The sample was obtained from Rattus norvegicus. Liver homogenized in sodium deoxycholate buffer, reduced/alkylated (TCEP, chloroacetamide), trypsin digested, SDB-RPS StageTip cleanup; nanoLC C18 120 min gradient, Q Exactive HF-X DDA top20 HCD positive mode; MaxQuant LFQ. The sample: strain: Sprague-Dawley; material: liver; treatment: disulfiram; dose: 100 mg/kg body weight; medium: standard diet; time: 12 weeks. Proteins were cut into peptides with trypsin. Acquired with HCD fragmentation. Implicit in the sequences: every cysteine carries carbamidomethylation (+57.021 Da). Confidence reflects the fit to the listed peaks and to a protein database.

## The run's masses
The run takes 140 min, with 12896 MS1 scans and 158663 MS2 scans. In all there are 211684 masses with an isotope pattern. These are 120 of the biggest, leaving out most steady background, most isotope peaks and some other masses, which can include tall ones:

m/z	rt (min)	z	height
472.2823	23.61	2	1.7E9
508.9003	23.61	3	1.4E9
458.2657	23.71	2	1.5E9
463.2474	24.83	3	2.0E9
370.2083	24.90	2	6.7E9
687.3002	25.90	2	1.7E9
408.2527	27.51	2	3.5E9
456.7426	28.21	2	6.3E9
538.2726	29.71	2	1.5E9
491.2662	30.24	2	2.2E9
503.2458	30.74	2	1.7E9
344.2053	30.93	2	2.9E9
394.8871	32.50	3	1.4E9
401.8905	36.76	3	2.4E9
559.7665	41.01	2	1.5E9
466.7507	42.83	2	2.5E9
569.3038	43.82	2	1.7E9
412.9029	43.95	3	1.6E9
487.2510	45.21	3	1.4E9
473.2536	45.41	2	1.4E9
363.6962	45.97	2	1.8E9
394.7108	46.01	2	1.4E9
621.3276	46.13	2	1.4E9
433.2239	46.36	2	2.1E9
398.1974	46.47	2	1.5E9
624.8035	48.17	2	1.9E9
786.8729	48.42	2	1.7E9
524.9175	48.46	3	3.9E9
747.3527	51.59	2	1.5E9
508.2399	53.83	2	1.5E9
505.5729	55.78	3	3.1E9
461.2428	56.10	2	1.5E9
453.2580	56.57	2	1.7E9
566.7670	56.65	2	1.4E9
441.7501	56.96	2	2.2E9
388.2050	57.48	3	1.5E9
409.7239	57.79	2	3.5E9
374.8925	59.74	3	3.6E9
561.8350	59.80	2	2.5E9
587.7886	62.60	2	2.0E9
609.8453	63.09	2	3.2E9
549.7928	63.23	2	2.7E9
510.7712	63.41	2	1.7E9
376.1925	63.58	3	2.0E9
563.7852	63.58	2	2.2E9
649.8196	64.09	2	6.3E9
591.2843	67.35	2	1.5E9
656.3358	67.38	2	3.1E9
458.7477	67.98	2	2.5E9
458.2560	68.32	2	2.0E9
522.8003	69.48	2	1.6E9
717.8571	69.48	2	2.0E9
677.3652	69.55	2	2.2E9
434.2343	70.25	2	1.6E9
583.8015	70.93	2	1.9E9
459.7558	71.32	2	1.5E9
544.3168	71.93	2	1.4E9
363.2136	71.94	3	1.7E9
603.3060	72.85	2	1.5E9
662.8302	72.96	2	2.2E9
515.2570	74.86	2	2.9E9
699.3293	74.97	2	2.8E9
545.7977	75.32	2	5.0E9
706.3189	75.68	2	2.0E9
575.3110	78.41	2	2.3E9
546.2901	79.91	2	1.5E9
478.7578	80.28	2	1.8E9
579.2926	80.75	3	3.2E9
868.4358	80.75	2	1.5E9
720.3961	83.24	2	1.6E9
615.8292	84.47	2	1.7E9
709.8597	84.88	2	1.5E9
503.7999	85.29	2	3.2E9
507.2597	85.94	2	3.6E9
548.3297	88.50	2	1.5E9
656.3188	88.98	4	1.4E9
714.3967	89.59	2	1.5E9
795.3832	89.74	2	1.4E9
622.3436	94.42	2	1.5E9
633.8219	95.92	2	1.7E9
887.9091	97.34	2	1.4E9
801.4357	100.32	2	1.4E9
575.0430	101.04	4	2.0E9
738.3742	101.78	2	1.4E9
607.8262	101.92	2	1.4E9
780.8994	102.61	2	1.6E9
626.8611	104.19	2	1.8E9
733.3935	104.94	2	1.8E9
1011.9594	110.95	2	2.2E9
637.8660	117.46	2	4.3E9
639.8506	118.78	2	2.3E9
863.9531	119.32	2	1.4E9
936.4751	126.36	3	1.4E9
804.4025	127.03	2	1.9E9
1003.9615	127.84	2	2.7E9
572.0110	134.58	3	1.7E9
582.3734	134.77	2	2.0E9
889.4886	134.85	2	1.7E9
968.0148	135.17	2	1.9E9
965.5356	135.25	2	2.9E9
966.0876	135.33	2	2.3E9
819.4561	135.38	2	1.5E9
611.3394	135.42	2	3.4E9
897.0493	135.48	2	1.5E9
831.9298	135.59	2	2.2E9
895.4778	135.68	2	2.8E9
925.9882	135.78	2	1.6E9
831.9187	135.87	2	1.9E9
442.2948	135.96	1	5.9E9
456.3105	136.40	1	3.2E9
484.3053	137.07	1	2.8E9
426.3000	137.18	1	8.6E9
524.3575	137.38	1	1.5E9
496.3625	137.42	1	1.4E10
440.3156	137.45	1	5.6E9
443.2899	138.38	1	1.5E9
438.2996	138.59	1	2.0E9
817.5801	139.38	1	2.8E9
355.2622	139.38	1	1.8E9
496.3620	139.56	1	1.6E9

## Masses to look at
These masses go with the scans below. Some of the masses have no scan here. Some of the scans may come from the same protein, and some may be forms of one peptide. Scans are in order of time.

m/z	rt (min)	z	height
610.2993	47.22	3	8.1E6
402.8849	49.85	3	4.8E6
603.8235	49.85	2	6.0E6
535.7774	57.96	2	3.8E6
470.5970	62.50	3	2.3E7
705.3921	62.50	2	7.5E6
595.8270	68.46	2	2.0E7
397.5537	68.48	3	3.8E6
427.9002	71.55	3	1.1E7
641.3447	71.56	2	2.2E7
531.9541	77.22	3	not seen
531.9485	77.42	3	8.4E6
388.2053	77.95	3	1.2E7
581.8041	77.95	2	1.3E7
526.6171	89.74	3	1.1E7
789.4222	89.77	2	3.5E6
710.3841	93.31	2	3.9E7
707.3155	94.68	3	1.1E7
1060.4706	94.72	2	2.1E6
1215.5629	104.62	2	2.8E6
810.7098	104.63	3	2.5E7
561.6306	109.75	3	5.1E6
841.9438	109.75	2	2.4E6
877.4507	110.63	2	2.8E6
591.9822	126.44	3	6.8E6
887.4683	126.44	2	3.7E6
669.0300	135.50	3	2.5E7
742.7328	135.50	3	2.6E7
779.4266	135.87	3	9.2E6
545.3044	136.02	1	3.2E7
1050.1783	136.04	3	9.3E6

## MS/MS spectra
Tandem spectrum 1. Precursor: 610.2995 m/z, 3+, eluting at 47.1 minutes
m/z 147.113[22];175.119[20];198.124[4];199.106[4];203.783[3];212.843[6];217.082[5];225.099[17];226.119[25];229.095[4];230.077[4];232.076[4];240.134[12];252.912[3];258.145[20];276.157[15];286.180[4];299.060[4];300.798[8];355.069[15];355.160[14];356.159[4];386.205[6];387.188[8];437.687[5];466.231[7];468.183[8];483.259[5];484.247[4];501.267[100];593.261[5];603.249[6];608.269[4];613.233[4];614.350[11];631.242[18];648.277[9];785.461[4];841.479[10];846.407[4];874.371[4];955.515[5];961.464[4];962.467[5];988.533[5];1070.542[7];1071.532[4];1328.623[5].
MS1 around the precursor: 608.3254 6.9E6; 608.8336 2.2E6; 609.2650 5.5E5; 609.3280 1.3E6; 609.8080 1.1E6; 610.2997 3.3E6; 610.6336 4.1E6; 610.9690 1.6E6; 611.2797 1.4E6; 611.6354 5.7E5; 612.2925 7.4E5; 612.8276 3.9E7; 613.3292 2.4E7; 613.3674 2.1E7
Assignments:
- 147.11: y1
- 276.16: y2
- 501.27: y4
- 614.35: y5
- 841.48: y8
- 955.52: y9
- 1070.54: y10
- 846.41: y15^2
- 225.10: b2
- 468.18: b4
- 631.24: b5
- 874.37: b7
- 437.69: b7^2
- 608.27: b11^2
- 1328.62: b12
- 258.15: y2-H2O
- 386.21: y3-H2O
- 387.19: y3-NH3
- 483.26: y4-H2O
- 484.25: y4-NH3
- 613.23: b5-H2O
- 603.25: a5
- 198.12: int(PQ-CO)
- 217.08: int(SE)
- 226.12: int(PQ)
- 230.08: int(DN)
- 355.16: int(PQE)
Matches:
  HSENYKDNGGLIPQEK, probability 0.99

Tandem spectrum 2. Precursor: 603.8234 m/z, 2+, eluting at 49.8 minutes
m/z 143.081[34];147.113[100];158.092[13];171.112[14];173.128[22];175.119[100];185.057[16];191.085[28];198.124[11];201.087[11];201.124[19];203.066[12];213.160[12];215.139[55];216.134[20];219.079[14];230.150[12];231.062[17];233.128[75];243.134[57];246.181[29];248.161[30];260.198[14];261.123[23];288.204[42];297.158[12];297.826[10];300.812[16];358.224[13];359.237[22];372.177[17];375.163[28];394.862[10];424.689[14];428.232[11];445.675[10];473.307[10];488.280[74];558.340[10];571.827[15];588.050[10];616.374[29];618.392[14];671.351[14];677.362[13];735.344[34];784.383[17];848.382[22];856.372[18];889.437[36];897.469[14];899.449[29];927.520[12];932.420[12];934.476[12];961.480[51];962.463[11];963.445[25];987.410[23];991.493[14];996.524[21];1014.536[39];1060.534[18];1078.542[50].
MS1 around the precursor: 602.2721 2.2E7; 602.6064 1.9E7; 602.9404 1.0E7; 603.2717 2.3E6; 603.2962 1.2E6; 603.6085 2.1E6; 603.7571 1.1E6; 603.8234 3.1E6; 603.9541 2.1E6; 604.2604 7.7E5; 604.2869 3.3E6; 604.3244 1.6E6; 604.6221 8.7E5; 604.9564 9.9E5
Assignments:
- 147.11: y1
- 246.18: y2
- 473.31: y4
- 1078.54: y9
- 216.13: b2
- 848.38: b7
- 1060.53: b9
- 927.52: y8-CH4SO
- 198.12: b2-H2O
- 784.38: b7-CH4SO
- 897.47: b8-CH4SO
- 571.83: prec-CH4SO^2
Matches:
  KSEEM[Oxidation]LNLVK, probability 0.99

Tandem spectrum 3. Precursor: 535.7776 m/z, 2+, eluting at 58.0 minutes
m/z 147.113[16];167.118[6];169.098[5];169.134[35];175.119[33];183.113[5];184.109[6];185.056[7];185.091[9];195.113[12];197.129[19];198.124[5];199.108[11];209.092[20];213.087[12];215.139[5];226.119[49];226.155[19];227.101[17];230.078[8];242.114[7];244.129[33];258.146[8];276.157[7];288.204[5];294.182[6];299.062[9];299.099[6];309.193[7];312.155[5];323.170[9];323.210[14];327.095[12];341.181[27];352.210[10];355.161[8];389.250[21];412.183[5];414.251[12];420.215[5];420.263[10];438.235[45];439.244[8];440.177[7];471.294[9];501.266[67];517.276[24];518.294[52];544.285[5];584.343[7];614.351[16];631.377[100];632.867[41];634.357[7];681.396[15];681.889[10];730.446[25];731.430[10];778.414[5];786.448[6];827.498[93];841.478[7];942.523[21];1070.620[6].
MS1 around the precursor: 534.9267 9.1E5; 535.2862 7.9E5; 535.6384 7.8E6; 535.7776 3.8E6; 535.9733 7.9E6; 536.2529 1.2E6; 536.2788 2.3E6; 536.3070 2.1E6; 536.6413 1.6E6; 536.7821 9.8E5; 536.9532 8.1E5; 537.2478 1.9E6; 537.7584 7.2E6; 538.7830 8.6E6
Compared with scan 1, the neutral mass is about 758.34 Da lighter. The peaks in common include that scan's y1, y2, y4, y5 and y8.
Assignments:
- 147.11: y1
- 276.16: y2
- 501.27: y4
- 614.35: y5
- 841.48: y8
- 230.08: b2
- 258.15: y2-H2O
- 327.10: b4-NH3
- 440.18: b5-NH3
Matches:
  DNGGLIPQEK, probability 0.90
Another precursor seems to contribute: KDPPPKDPVIETIR/3 at m/z 535.64, with y1 175.12, b2 244.13, y2 288.20, b3 341.18, y3 389.25, b4 438.24, y4 518.29, y5 631.38, y6 730.45, b7 778.41, y7 827.50, y8 942.52, y9 1070.62

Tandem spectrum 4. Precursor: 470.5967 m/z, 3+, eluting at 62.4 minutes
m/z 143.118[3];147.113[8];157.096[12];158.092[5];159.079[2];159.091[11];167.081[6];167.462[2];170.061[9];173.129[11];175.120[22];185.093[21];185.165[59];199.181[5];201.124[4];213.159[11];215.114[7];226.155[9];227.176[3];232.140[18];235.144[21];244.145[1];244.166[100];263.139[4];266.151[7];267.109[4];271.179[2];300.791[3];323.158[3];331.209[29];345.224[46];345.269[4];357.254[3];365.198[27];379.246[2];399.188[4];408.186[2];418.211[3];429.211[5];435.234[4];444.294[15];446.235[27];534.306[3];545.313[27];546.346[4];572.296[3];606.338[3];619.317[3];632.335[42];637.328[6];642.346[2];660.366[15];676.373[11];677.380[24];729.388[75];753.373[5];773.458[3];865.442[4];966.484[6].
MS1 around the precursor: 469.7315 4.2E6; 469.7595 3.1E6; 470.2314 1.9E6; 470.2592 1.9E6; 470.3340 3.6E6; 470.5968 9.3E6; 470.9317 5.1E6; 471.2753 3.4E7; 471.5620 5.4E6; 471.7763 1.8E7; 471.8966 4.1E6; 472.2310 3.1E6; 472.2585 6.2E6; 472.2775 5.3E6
Assignments:
- 175.12: y1
- 232.14: y2
- 345.22: y3
- 444.29: y4
- 660.37: y6
- 773.46: y7
- 379.25: b3
- 637.33: b5
- 865.44: b7
- 966.48: b8
- 158.09: y1-NH3
- 215.11: y2-NH3
- 632.34: y11-H2O^2
- 619.32: b5-H2O
Matches:
  KIHEELDTVIGR, probability 0.99

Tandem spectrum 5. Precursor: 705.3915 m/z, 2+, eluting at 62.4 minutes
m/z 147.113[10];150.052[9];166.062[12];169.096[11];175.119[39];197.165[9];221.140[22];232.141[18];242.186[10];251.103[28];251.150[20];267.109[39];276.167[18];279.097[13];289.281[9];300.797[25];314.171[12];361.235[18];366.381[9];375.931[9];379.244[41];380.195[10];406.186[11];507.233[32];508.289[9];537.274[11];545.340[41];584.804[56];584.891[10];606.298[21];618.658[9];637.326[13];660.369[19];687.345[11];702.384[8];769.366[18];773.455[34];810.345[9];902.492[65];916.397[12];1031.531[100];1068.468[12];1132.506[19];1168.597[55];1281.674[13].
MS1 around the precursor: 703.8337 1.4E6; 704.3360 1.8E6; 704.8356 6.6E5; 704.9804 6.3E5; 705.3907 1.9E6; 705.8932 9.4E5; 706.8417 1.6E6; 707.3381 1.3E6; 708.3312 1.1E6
The same neutral mass as scan 4, at another charge and at about the same time. The peaks in common include scan 4's b3, b5, y1, y2, y6 and y7.
Assignments:
- 175.12: y1
- 232.14: y2
- 545.34: y5
- 660.37: y6
- 773.46: y7
- 902.49: y8
- 1031.53: y9
- 1168.60: y10
- 584.80: y10^2
- 1281.67: y11
- 242.19: b2
- 379.24: b3
- 508.29: b4
- 637.33: b5
- 361.24: b3-H2O
- 251.15: int(IH)
- 267.11: int(HE)
- 380.20: int(IHE)
Matches:
  KIHEELDTVIGR, probability 0.99

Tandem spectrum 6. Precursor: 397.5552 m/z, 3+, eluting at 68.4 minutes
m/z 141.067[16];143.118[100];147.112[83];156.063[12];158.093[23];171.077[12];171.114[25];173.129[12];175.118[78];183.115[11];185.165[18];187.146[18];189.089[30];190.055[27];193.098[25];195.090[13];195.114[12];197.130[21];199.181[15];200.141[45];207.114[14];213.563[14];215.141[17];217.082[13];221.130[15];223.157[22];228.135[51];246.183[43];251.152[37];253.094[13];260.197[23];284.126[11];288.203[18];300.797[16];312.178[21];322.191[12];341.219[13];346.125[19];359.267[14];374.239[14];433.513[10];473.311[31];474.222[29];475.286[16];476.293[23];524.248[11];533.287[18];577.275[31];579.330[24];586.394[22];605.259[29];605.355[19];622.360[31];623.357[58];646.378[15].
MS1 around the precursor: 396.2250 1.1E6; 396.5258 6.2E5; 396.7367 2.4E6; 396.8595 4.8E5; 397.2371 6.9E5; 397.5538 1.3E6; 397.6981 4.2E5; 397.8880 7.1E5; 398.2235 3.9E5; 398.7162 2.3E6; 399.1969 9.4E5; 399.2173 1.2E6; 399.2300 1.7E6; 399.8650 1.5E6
Compared with scan 2, the neutral mass is about 15.99 Da lighter. Shared peaks include scan 2's y1, y2 and y4.
Assignments:
- 147.11: y1
- 246.18: y2
- 359.27: y3
- 473.31: y4
- 586.39: y5
- 474.22: b4
- 605.26: b5
Matches:
  KSEEMLNLVK, probability 0.98

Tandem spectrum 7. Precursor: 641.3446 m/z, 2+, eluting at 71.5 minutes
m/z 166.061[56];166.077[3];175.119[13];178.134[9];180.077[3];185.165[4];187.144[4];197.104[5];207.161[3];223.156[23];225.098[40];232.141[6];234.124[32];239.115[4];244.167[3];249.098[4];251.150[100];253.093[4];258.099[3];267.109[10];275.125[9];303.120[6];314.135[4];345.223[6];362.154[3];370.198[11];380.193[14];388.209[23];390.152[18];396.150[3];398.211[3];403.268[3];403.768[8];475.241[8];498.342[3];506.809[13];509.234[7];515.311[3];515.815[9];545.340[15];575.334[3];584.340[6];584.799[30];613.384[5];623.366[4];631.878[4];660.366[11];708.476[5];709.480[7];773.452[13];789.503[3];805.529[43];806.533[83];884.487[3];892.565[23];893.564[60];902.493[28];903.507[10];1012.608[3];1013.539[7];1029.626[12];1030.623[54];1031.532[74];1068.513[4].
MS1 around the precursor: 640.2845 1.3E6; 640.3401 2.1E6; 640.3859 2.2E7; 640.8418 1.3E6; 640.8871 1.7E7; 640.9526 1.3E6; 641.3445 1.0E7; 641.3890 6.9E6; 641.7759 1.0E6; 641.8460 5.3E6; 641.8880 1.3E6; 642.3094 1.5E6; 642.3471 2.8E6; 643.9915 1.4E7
Against scan 4, the neutral mass is about 128.09 Da lighter. Recurring here: that scan's y1, y2, y3, y6 and y7. Moved by the same mass: that scan's b3 to 251.15 (b2 here), b5 to 509.23 (b4 here).
Assignments:
- 175.12: y1
- 232.14: y2
- 345.22: y3
- 545.34: y5
- 660.37: y6
- 773.45: y7
- 902.49: y8
- 1031.53: y9
- 584.80: y10^2
- 251.15: b2
- 380.19: b3
- 509.23: b4
- 884.49: y8-H2O
- 223.16: a2
- 396.15: int(HEE)
Matches:
  IHEELDTVIGR, probability 0.99
Another precursor seems to contribute: IHHSPPLPILR/2 at m/z 640.39, with b3 388.21, b4 475.24, y4 498.34, y6 708.48, y7 805.53, y8 892.57, y9 1029.63

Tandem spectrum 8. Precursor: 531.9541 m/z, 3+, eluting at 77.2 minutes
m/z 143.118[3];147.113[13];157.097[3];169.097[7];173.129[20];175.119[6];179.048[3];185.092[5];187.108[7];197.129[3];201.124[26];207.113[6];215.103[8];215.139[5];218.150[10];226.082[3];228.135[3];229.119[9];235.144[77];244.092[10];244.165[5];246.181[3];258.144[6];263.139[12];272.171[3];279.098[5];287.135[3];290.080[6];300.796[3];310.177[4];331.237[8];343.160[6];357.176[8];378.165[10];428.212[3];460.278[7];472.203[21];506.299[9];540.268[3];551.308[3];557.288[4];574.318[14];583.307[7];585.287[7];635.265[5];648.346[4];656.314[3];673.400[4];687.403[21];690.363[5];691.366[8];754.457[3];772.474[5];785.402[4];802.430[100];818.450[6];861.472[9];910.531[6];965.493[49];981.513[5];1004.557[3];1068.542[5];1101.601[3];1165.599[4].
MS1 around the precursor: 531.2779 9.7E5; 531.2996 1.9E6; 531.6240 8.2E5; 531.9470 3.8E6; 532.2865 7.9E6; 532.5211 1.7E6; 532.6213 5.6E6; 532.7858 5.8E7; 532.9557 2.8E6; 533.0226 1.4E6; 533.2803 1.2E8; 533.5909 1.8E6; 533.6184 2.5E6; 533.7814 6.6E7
Assignments:
- 175.12: y1
- 272.17: y2
- 648.35: y5
- 818.45: y7
- 981.51: y8
- 1068.54: y9
- 1165.60: y10
- 583.31: y10^2
- 690.36: y12^2
- 215.10: b2
- 754.46: y7-CH4SO
- 1101.60: y10-CH4SO
- 551.31: y10-CH4SO^2
- 310.18: b3-H2O
- 187.11: a2
Matches:
  VDLTPSYGLTM[Oxidation]KPR, probability 0.80

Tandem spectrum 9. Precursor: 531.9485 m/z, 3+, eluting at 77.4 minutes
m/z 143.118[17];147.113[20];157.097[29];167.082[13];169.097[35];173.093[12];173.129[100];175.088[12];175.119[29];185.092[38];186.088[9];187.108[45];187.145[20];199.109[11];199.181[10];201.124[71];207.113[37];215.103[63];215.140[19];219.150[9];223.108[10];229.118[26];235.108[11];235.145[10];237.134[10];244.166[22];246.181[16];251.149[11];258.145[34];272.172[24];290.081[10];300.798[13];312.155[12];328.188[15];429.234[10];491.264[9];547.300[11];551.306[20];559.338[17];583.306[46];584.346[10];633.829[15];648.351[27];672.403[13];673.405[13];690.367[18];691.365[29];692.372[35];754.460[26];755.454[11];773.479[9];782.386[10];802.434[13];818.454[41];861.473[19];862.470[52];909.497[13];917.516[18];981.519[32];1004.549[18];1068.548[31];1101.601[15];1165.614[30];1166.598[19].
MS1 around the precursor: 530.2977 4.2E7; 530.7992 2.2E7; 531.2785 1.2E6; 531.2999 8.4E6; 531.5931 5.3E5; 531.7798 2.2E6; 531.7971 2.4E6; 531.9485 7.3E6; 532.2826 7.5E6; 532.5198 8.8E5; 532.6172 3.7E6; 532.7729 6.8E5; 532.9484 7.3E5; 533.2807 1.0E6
Assignments:
- 175.12: y1
- 272.17: y2
- 547.30: y4
- 648.35: y5
- 818.45: y7
- 981.52: y8
- 491.26: y8^2
- 1068.55: y9
- 1165.61: y10
- 583.31: y10^2
- 633.83: y11^2
- 690.37: y12^2
- 215.10: b2
- 328.19: b3
- 429.23: b4
- 754.46: y7-CH4SO
- 917.52: y8-CH4SO
- 1004.55: y9-CH4SO
- 1101.60: y10-CH4SO
- 551.31: y10-CH4SO^2
- 187.11: a2
Matches:
  VDLTPSYGLTM[Oxidation]KPR, probability 0.99

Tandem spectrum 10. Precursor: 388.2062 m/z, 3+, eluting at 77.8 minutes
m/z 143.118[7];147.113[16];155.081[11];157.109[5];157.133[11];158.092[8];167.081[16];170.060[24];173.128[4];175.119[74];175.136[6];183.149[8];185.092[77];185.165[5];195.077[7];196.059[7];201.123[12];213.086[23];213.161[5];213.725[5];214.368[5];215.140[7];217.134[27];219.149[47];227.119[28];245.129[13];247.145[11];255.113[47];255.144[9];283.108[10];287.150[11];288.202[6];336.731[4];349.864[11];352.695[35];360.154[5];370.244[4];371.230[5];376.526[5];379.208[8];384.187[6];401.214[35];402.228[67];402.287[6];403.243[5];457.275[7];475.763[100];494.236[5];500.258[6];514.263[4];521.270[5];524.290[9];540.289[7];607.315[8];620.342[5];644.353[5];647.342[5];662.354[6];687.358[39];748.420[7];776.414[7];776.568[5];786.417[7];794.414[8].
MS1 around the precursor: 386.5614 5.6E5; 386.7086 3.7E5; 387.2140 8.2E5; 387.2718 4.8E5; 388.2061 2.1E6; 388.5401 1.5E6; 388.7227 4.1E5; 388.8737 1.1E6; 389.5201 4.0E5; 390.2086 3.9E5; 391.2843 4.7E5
Assignments:
- 175.12: y1
- 401.21: y3
- 352.70: y5^2
- 402.23: y6^2
- 475.76: y7^2
- 524.29: y8^2
- 349.86: y8^3
- 213.09: b2
- 360.15: b3
- 157.11: y1-H2O
- 158.09: y1-NH3
- 384.19: y3-NH3
- 540.29: y4-NH3
- 687.36: y5-NH3
- 786.42: y6-NH3
- 195.08: b2-H2O
- 185.09: a2
- 217.13: int(PF-CO)
- 219.15: int(FV-CO)
- 245.13: int(PF)
- 247.15: int(FV)
- 403.24: int(VFR)
Matches:
  DPFVFRPER, probability 0.99

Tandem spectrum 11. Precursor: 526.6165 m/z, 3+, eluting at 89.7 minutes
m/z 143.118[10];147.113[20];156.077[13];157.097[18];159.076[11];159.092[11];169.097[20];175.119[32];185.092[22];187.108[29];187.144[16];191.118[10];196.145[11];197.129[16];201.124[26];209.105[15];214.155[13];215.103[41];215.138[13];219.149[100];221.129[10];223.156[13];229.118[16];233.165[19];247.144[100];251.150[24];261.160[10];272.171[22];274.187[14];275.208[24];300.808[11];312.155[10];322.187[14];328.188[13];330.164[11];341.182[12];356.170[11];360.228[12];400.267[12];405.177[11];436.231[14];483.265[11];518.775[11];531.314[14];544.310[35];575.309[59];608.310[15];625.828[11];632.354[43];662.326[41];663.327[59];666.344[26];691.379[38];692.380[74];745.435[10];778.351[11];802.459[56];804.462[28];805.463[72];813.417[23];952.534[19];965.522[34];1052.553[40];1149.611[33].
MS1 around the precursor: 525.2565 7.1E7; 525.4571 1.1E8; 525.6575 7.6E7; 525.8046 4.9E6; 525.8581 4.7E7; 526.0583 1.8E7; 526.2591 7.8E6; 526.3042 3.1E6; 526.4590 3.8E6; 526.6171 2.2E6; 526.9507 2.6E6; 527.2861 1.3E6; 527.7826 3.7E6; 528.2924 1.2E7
Against scan 9, the neutral mass is about 16.00 Da lighter. Shared peaks include scan 9's b2, b3, y1 and y2. Moved by the same mass, divided by the ion's charge: that scan's y4 to 531.31, y5 to 632.35, y7 to 802.46, y8 to 965.52, y8^2 to 483.27.
Assignments:
- 175.12: y1
- 272.17: y2
- 400.27: y3
- 531.31: y4
- 632.35: y5
- 745.44: y6
- 802.46: y7
- 965.52: y8
- 483.27: y8^2
- 1052.55: y9
- 1149.61: y10
- 575.31: y10^2
- 625.83: y11^2
- 215.10: b2
- 328.19: b3
- 187.11: a2
- 312.16: int(DLT-H2O)
- 330.16: int(DLT)
- 405.18: int(PSYG)
Matches:
  VDLTPSYGLTMKPR, probability 0.99

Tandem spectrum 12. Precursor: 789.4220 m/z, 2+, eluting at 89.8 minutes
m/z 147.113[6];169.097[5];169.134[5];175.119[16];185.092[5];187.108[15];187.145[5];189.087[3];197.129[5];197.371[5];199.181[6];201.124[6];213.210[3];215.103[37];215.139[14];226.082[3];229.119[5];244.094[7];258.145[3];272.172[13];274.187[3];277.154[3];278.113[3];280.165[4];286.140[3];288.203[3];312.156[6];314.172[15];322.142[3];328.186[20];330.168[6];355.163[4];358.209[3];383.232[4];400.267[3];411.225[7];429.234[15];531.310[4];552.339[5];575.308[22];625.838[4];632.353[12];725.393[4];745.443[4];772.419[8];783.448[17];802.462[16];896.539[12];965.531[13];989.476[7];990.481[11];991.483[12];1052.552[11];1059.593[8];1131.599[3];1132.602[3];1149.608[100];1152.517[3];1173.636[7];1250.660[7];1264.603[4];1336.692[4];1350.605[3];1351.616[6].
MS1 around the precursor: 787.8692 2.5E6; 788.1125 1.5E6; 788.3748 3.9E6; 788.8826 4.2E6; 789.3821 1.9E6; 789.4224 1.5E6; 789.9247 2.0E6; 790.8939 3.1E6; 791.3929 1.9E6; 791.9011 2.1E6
The same neutral mass as scan 11, at another charge and at about the same time. Shared peaks include scan 11's y5, y6, y7, y8, y9, y10, y10^2 and y11^2.
Assignments:
- 175.12: y1
- 272.17: y2
- 400.27: y3
- 531.31: y4
- 632.35: y5
- 745.44: y6
- 802.46: y7
- 965.53: y8
- 1052.55: y9
- 1149.61: y10
- 575.31: y10^2
- 1250.66: y11
- 625.84: y11^2
- 215.10: b2
- 328.19: b3
- 429.23: b4
- 1131.60: y10-H2O
- 411.23: b4-H2O
- 187.11: a2
- 185.09: int(PS)
- 187.15: int(LT-CO)
- 197.13: int(LT-H2O)
- 201.12: int(DL-CO)
- 215.14: int(LT)
- 229.12: int(DL)
- 286.14: int(TPS)
- 312.16: int(DLT-H2O)
- 330.17: int(DLT)
- 1132.60: y10-H2O 13C
Matches:
  VDLTPSYGLTMKPR, probability 0.99

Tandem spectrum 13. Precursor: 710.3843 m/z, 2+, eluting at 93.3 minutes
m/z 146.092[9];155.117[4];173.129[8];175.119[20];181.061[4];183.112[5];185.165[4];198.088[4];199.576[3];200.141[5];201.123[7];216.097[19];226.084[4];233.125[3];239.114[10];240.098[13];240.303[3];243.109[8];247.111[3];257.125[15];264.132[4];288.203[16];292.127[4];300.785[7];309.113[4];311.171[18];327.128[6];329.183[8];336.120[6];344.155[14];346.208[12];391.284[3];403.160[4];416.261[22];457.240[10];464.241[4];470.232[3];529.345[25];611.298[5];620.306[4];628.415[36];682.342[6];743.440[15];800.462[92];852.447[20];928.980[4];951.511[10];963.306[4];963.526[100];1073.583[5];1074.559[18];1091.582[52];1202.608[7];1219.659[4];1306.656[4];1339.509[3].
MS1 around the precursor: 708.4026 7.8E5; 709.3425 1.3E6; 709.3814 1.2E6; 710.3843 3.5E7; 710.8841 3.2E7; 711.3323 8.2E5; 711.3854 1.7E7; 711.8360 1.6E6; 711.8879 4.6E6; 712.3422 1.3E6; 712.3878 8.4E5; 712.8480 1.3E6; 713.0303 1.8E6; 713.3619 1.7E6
Assignments:
- 175.12: y1
- 288.20: y2
- 416.26: y3
- 529.35: y4
- 628.42: y5
- 743.44: y6
- 800.46: y7
- 963.53: y8
- 1091.58: y9
- 201.12: b2
- 329.18: b3
- 457.24: b4
- 620.31: b5
- 1073.58: y9-H2O
- 1074.56: y9-NH3
- 1202.61: y10-NH3
- 183.11: b2-H2O
- 311.17: b3-H2O
- 173.13: a2
- 198.09: int(SQ-H2O)
- 216.10: int(SQ)
- 257.13: int(QQ)
- 264.13: int(QY-CO)
- 292.13: int(QY)
- 336.12: int(YGD)
- 344.16: int(SQQ)
Matches:
  LSQQYGDVLQIR, probability 0.99
Another precursor seems to contribute: GGINQVGLAFESTK/2 at m/z 710.88, with b5 470.23, y6 682.34, y8 852.45, y9 951.51

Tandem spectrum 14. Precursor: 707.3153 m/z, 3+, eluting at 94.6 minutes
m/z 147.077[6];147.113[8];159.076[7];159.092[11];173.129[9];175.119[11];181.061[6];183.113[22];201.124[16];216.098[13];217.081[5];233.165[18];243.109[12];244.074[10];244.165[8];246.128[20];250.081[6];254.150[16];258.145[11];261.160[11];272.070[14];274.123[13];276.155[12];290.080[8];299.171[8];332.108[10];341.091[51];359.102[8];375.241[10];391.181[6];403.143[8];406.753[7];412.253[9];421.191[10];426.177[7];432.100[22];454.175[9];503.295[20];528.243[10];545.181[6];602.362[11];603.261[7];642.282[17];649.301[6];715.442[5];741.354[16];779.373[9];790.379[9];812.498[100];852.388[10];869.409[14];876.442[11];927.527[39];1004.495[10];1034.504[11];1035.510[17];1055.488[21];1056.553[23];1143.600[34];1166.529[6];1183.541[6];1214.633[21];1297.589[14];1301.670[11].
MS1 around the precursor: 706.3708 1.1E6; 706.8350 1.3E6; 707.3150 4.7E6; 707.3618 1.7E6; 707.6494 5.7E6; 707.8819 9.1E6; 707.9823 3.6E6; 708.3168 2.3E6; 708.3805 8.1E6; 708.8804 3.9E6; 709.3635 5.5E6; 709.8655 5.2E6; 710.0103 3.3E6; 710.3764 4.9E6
Assignments:
- 147.11: y1
- 276.16: y2
- 391.18: y3
- 528.24: y4
- 642.28: y5
- 741.35: y6
- 869.41: y7
- 1055.49: y8
- 1183.54: y9
- 1297.59: y10
- 649.30: y10^2
- 779.37: y12^2
- 290.08: b2
- 258.15: y2-H2O
- 852.39: y7-NH3
- 1166.53: y9-NH3
- 272.07: b2-H2O
- 432.10: b3-H2O
- 545.18: b4-H2O
- 421.19: int(CIF)
- 159.09: Imm-W
Matches:
  ECCIFINQWQVNHDEK, probability 0.99
Another precursor seems to contribute: LSASEDPLVQSLR/2 at m/z 707.88, with y1 175.12, b2 201.12, y4 503.30, y5 602.36, b6 603.26, y6 715.44, y7 812.50, y8 927.53, y10 1143.60, y11 1214.63, y12 1301.67

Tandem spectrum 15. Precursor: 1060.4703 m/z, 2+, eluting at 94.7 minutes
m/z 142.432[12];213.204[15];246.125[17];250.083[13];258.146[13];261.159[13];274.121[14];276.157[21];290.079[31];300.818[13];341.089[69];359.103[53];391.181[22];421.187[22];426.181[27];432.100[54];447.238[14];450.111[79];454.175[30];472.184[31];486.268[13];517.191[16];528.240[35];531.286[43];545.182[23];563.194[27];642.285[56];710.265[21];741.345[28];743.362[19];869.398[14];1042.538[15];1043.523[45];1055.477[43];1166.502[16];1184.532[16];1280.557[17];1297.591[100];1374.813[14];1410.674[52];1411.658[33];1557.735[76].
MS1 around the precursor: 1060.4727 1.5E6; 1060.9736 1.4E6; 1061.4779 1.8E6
Same neutral mass as scan 14, in a different charge state and at about the same time. The peaks in common include that scan's y2, y3, y4, y5, y6, y7, y8 and y10.
Assignments:
- 276.16: y2
- 391.18: y3
- 528.24: y4
- 642.29: y5
- 741.35: y6
- 869.40: y7
- 1055.48: y8
- 1297.59: y10
- 1410.67: y11
- 1557.74: y12
- 290.08: b2
- 450.11: b3
- 563.19: b4
- 710.27: b5
- 258.15: y2-H2O
- 1166.50: y9-NH3
- 1280.56: y10-NH3
- 432.10: b3-H2O
- 545.18: b4-H2O
- 246.13: int(CI-CO)
- 261.16: int(IF)
- 274.12: int(CI)
- 421.19: int(CIF)
Matches:
  ECCIFINQWQVNHDEK, probability 0.99

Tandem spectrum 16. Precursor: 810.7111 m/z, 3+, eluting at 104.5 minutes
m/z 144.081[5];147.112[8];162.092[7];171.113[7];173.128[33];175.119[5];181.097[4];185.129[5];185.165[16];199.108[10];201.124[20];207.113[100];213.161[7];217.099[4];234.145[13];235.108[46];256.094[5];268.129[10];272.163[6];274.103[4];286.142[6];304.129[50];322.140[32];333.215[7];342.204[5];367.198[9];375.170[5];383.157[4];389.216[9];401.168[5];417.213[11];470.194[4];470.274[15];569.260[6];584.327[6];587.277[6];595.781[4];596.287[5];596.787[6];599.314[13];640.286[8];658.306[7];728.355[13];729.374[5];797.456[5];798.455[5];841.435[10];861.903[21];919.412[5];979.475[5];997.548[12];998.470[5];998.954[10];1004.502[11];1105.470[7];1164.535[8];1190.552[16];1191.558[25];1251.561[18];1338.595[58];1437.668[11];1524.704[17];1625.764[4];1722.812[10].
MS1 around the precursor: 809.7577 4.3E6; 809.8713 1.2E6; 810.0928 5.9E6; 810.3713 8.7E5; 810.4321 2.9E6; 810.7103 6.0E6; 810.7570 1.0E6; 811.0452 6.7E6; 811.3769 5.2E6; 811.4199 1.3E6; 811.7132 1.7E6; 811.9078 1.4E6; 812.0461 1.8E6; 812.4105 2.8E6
Assignments:
- 147.11: y1
- 234.15: y2
- 333.22: y3
- 470.27: y4
- 599.31: y5
- 728.36: y6
- 841.44: y7
- 1004.50: y8
- 1164.54: y9
- 1251.56: y10
- 1338.60: y11
- 1437.67: y12
- 1524.70: y13
- 1625.76: y14
- 1722.81: y15
- 861.90: y15^2
- 919.41: y16^2
- 235.11: b2
- 322.14: b3
- 217.10: b2-H2O
- 304.13: b3-H2O
- 417.21: b4-H2O
- 207.11: a2
- 171.11: int(PT-CO)
- 173.13: int(SI-CO)
- 181.10: int(PT-H2O)
- 185.13: int(IA)
- 199.11: int(PT)
- 201.12: int(SI)
- 256.09: int(ASD-H2O)
- 268.13: int(PTS-H2O)
- 272.16: int(SIA)
- 274.10: int(ASD)
- 286.14: int(PTS)
- 401.17: int(SDPT)
Matches:
  SFSIASDPTSVSSCYLEEHVSK, probability 0.99

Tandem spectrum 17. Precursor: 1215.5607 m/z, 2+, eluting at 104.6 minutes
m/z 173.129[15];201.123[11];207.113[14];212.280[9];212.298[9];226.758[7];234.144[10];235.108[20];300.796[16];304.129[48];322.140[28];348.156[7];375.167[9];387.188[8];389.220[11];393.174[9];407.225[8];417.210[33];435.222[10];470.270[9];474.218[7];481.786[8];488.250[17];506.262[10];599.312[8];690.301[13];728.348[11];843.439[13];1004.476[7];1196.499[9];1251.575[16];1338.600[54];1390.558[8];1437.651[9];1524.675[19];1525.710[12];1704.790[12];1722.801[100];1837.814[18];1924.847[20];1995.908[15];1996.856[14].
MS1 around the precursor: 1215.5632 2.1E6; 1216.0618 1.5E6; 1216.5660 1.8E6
Same neutral mass as scan 16, at another charge and at about the same time. Shared peaks include that scan's y4, y5, y6, y10, y11, y12, y13 and y15.
Assignments:
- 234.14: y2
- 470.27: y4
- 599.31: y5
- 728.35: y6
- 1251.58: y10
- 1338.60: y11
- 1437.65: y12
- 1524.68: y13
- 1722.80: y15
- 1837.81: y16
- 1924.85: y17
- 1995.91: y18
- 235.11: b2
- 322.14: b3
- 435.22: b4
- 506.26: b5
- 1704.79: y15-H2O
- 304.13: b3-H2O
- 417.21: b4-H2O
- 488.25: b5-H2O
- 690.30: b7-H2O
- 207.11: a2
- 407.23: a4
- 173.13: int(SI-CO)
- 201.12: int(SI)
- 387.19: int(IASD)
Matches:
  SFSIASDPTSVSSCYLEEHVSK, probability 0.99

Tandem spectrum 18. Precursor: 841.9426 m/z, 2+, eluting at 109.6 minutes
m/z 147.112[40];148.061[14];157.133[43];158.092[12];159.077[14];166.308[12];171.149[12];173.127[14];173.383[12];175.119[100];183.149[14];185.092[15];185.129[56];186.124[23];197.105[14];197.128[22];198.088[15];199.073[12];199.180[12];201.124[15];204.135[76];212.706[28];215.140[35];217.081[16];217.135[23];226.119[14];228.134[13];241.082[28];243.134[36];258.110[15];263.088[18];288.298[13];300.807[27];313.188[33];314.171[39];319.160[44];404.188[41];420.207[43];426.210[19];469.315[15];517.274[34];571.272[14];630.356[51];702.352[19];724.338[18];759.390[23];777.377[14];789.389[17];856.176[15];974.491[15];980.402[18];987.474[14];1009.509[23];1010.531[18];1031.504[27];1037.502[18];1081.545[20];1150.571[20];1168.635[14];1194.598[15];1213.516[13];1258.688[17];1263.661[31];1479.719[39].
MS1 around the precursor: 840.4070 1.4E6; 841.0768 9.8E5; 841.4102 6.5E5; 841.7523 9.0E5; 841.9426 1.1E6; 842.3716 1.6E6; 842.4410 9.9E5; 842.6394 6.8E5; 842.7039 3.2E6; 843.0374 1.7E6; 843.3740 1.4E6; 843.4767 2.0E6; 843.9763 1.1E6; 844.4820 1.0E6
Assignments:
- 147.11: y1
- 204.14: y2
- 319.16: y3
- 420.21: y4
- 426.21: b4
- 702.35: b6
- 789.39: b7
- 1037.50: b9
- 1150.57: b10
- 1263.66: b11
- 1479.72: b13
- 186.12: y2-H2O
- 197.11: b2-NH3
- 1009.51: a9
Matches:
  GRPDLYSFTLITN[Deamidated]GK, probability 0.99

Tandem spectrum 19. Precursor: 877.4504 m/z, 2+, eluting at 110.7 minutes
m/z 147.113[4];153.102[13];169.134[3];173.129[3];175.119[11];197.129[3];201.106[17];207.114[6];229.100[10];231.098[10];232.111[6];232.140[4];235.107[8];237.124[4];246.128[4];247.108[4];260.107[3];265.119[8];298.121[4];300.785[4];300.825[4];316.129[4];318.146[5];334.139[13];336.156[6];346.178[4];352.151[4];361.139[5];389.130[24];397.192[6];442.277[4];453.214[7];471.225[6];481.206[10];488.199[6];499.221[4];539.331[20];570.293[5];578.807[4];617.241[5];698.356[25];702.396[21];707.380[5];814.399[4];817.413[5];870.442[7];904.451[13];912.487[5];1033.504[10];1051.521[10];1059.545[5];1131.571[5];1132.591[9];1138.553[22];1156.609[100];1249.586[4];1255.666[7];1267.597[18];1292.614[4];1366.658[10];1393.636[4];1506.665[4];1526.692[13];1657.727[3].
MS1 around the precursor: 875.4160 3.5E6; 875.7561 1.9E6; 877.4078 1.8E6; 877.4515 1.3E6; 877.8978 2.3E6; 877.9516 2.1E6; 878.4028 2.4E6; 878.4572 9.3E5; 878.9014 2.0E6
Assignments:
- 175.12: y1
- 698.36: y6
- 912.49: y8
- 1059.55: y9
- 1156.61: y10
- 578.81: y10^2
- 1255.67: y11
- 265.12: b2
- 352.15: b3
- 499.22: b4
- 570.29: y10-NH3^2
- 247.11: b2-H2O
- 334.14: b3-H2O
- 481.21: b4-H2O
- 237.12: a2
- 471.23: a4
- 318.15: int(TSF-H2O)
- 336.16: int(TSF)
- 346.18: int(PFT)
Matches:
  YTSFVPFTIPHSTTR, probability 0.99

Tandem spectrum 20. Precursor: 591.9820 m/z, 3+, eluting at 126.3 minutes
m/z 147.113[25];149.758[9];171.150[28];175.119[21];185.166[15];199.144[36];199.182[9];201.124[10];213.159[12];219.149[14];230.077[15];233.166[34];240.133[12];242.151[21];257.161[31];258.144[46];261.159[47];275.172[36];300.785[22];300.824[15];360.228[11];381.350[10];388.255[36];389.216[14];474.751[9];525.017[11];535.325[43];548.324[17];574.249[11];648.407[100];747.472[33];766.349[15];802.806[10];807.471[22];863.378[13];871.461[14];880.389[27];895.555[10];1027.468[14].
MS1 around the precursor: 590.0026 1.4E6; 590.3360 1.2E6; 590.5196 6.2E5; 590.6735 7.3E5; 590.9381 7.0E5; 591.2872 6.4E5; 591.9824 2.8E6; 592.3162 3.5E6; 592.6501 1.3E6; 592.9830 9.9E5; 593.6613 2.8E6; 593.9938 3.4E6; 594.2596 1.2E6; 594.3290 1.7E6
Assignments:
- 147.11: y1
- 275.17: y2
- 388.26: y3
- 535.33: y4
- 648.41: y5
- 747.47: y6
- 766.35: b6
- 880.39: b7
- 1027.47: b8
- 257.16: y2-H2O
- 258.14: y2-NH3
- 863.38: b7-NH3
- 185.17: int(VL-CO)
- 213.16: int(VL)
- 230.08: int(ND)
- 233.17: int(LF-CO)
- 242.15: int(LQ)
- 261.16: int(LF)
- 360.23: int(FVL)
- 389.22: int(FLQ)
Matches:
  FKNFNDNFVLFLQK, probability 0.99

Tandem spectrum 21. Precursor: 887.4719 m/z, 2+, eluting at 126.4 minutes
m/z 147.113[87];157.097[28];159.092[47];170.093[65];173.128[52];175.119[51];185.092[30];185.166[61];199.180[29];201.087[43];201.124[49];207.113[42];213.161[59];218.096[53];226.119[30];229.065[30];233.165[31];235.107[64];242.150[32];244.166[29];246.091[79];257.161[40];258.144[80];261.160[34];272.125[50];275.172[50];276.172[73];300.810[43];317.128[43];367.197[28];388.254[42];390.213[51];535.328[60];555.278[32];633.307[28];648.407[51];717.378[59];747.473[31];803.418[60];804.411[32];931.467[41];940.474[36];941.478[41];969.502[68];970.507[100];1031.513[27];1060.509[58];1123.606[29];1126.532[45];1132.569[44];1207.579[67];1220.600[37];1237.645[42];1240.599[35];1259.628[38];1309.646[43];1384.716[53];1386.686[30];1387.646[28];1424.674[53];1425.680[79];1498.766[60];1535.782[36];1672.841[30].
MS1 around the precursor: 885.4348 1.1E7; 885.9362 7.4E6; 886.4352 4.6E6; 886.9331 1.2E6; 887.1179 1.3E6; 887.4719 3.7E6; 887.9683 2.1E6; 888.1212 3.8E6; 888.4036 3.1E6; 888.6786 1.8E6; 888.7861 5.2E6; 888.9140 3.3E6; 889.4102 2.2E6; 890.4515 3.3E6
Same neutral mass as scan 20, at another charge and at about the same time. Recurring here: that scan's y1, y2, y3, y4, y5 and y6.
Assignments:
- 147.11: y1
- 275.17: y2
- 388.25: y3
- 535.33: y4
- 648.41: y5
- 747.47: y6
- 1123.61: y9
- 1237.65: y10
- 1384.72: y11
- 1498.77: y12
- 276.17: b2
- 390.21: b3
- 1126.53: b9
- 1386.69: b11
- 257.16: y2-H2O
- 258.14: y2-NH3
- 633.31: b5-H2O
Matches:
  FKNFNDNFVLFLQK, probability 0.99

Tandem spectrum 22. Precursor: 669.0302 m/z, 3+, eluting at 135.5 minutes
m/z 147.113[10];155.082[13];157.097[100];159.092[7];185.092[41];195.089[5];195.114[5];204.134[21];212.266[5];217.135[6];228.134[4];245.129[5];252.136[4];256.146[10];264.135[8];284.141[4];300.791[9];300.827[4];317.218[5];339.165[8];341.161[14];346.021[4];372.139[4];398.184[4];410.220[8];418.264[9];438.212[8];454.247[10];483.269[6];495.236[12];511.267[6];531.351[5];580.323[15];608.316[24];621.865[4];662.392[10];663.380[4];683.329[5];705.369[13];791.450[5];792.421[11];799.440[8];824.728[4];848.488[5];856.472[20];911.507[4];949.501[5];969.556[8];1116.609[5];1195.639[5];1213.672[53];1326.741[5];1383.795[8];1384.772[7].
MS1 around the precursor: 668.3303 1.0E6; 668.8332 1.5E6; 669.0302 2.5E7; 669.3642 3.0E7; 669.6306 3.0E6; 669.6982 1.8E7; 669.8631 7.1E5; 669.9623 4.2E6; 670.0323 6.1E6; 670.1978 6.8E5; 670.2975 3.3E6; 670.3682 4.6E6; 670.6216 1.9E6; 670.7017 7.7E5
Assignments:
- 147.11: y1
- 204.13: y2
- 317.22: y3
- 418.26: y4
- 531.35: y5
- 662.39: y6
- 799.44: y7
- 856.47: y8
- 969.56: y9
- 1116.61: y10
- 1213.67: y11
- 1326.74: y12
- 1383.80: y13
- 185.09: b2
- 339.17: b4
- 264.14: b3-H2O
- 157.10: a2
- 155.08: int(PG)
- 195.09: int(GH)
- 195.11: int(PP)
- 217.14: int(PF-CO)
- 245.13: int(PF)
- 252.14: int(PPG)
- 256.15: int(PW-CO)
- 284.14: int(PW)
- 341.16: int(GPW)
- 398.18: int(GPWG)
- 438.21: int(PGPW)
- 454.25: int(PWGL)
- 495.24: int(PGPWG)
- 608.32: int(PGPWGL)
- 683.33: int(PFIGHM)
- 159.09: Imm-W
Matches:
  SPPGPWGLPFIGHMLTLGK, probability 0.99

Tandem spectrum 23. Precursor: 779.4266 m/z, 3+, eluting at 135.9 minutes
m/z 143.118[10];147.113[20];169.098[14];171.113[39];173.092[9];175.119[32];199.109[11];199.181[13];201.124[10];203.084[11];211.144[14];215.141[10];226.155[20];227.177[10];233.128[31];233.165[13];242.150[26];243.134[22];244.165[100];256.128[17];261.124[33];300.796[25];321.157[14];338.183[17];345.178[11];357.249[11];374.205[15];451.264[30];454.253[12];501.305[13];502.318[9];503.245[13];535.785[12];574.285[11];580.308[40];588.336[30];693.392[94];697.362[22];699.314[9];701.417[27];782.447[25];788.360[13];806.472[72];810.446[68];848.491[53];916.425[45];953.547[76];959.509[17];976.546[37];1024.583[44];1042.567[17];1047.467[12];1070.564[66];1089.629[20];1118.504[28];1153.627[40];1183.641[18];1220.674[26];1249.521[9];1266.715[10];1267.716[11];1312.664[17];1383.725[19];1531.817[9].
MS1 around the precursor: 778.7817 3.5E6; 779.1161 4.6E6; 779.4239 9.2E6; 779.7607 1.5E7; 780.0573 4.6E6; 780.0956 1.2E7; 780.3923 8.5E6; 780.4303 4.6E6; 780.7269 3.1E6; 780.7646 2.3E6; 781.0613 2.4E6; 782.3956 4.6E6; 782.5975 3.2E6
Assignments:
- 175.12: y1
- 338.18: y2
- 451.26: y3
- 580.31: y4
- 693.39: y5
- 806.47: y6
- 953.55: y7
- 1024.58: y8
- 1153.63: y9
- 1266.72: y10
- 201.12: b2
- 697.36: b6
- 810.45: b7
- 454.25: b8^2
- 1070.56: b9
- 535.79: b9^2
- 1183.64: b10
- 1383.73: b12
- 321.16: y2-NH3
- 782.45: a7
- 1042.57: a9
- 199.18: int(IL-CO)
- 211.14: int(LP)
- 215.14: int(LE-CO)
- 227.18: int(IL)
- 233.13: int(PY-CO)
- 242.15: int(QL)
- 243.13: int(LE)
- 261.12: int(PY)
- 374.21: int(LPY)
- 574.29: int(PYLEA)
- 1267.72: y10 13C
Matches:
  LSDRPQLPYLEAFILEIYR, probability 0.99

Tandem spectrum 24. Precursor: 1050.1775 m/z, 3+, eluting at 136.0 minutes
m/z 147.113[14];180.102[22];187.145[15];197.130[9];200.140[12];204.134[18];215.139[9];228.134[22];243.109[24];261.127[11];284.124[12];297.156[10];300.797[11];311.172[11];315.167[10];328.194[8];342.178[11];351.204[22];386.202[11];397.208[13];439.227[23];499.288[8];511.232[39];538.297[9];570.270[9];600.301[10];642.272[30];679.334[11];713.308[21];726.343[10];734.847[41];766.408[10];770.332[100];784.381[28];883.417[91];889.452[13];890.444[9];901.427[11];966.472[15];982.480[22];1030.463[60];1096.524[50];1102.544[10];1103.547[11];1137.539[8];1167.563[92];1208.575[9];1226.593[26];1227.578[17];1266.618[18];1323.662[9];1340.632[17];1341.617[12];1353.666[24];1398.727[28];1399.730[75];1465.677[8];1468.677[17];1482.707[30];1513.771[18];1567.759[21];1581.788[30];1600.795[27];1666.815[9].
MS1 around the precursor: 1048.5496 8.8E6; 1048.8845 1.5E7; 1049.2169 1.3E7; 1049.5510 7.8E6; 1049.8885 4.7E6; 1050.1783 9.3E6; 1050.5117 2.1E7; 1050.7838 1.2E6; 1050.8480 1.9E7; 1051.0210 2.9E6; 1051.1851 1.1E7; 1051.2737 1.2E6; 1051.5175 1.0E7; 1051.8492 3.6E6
Assignments:
- 147.11: y1
- 204.13: y2
- 351.20: y3
- 511.23: y4
- 642.27: y5
- 713.31: y6
- 770.33: y7
- 883.42: y8
- 982.48: y9
- 1096.52: y10
- 1167.56: y11
- 1266.62: y12
- 1353.67: y13
- 1482.71: y14
- 1581.79: y15
- 261.13: b2
- 901.43: b8
- 1030.46: b9
- 1226.59: b11
- 1340.63: b12
- 1468.68: b13
- 734.85: b13^2
- 1567.76: b14
- 784.38: b14^2
- 1666.82: b15
- 1465.68: y14-NH3
- 197.13: b2-CH4SO
- 397.21: b4-CH4SO
- 966.47: b9-CH4SO
- 1208.58: b11-H2O
- 726.34: b13-NH3^2
- 200.14: int(QV-CO)
- 228.13: int(QV)
- 243.11: int(NQ)
- 311.17: int(PVN)
- 342.18: int(VNQ)
- 439.23: int(PVNQ)
- 538.30: int(PVNQV)
Matches:
  LM[Oxidation]AEVGHFEPVNQVVESVANVIGAMCFGK, probability 0.99

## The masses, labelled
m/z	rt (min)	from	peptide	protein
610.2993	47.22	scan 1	HSENYKDNGGLIPQEK	Cyp1a2
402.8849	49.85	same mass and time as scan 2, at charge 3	KSEEM[Oxidation]LNLVK	Cyp1a2
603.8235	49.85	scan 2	KSEEM[Oxidation]LNLVK	Cyp1a2
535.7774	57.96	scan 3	DNGGLIPQEK	Cyp1a2
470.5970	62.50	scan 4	KIHEELDTVIGR	Cyp1a2
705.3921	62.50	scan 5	KIHEELDTVIGR	Cyp1a2
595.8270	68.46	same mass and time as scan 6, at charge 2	KSEEMLNLVK	Cyp1a2
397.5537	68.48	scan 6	KSEEMLNLVK	Cyp1a2
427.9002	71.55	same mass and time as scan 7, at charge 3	IHEELDTVIGR	Cyp1a2
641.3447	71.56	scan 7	IHEELDTVIGR	Cyp1a2
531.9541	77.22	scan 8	VDLTPSYGLTM[Oxidation]KPR (uncertain)	Cyp1a2, if the peptide is right
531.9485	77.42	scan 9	VDLTPSYGLTM[Oxidation]KPR	Cyp1a2
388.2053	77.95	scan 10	DPFVFRPER	Cyp1a2
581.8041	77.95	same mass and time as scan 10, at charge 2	DPFVFRPER	Cyp1a2
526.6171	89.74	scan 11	VDLTPSYGLTMKPR	Cyp1a2
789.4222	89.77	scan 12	VDLTPSYGLTMKPR	Cyp1a2
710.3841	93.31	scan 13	LSQQYGDVLQIR	Cyp1a2 (or a close relative)
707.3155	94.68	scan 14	ECCIFINQWQVNHDEK	Cyp1a2
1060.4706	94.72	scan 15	ECCIFINQWQVNHDEK	Cyp1a2
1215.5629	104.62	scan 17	SFSIASDPTSVSSCYLEEHVSK	Cyp1a2
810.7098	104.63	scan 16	SFSIASDPTSVSSCYLEEHVSK	Cyp1a2
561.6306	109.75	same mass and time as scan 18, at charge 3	GRPDLYSFTLITN[Deamidated]GK	Cyp1a2
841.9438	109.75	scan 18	GRPDLYSFTLITN[Deamidated]GK	Cyp1a2
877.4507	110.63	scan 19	YTSFVPFTIPHSTTR	Cyp1a2
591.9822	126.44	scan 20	FKNFNDNFVLFLQK	Cyp1a2
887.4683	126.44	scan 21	FKNFNDNFVLFLQK	Cyp1a2
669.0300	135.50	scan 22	SPPGPWGLPFIGHMLTLGK	Cyp1a2
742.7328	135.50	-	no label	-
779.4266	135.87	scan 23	LSDRPQLPYLEAFILEIYR	Cyp1a2
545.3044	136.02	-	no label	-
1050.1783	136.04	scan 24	LM[Oxidation]AEVGHFEPVNQVVESVANVIGAMCFGK	Cyp1a2

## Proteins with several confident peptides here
- Scans 1, 2, 3, 4, 5, 6, 7, 9, 10, 11, 12, 13, 14, 15, 16, 17, 18, 19, 20, 21, 22, 23 and 24: 16 peptides of Cytochrome P450 1A2 (Cyp1a2, P04799). These scans cover residues 40-58, 67-78, 106-120, 145-166, 178-206, 211-220, 252-265, 289-304, 340-351, 357-390, 402-417, 421-429 and 487-500 of its 513 residues. 1 of the peptides could also come from a close relative. Scan 8 may belong here too.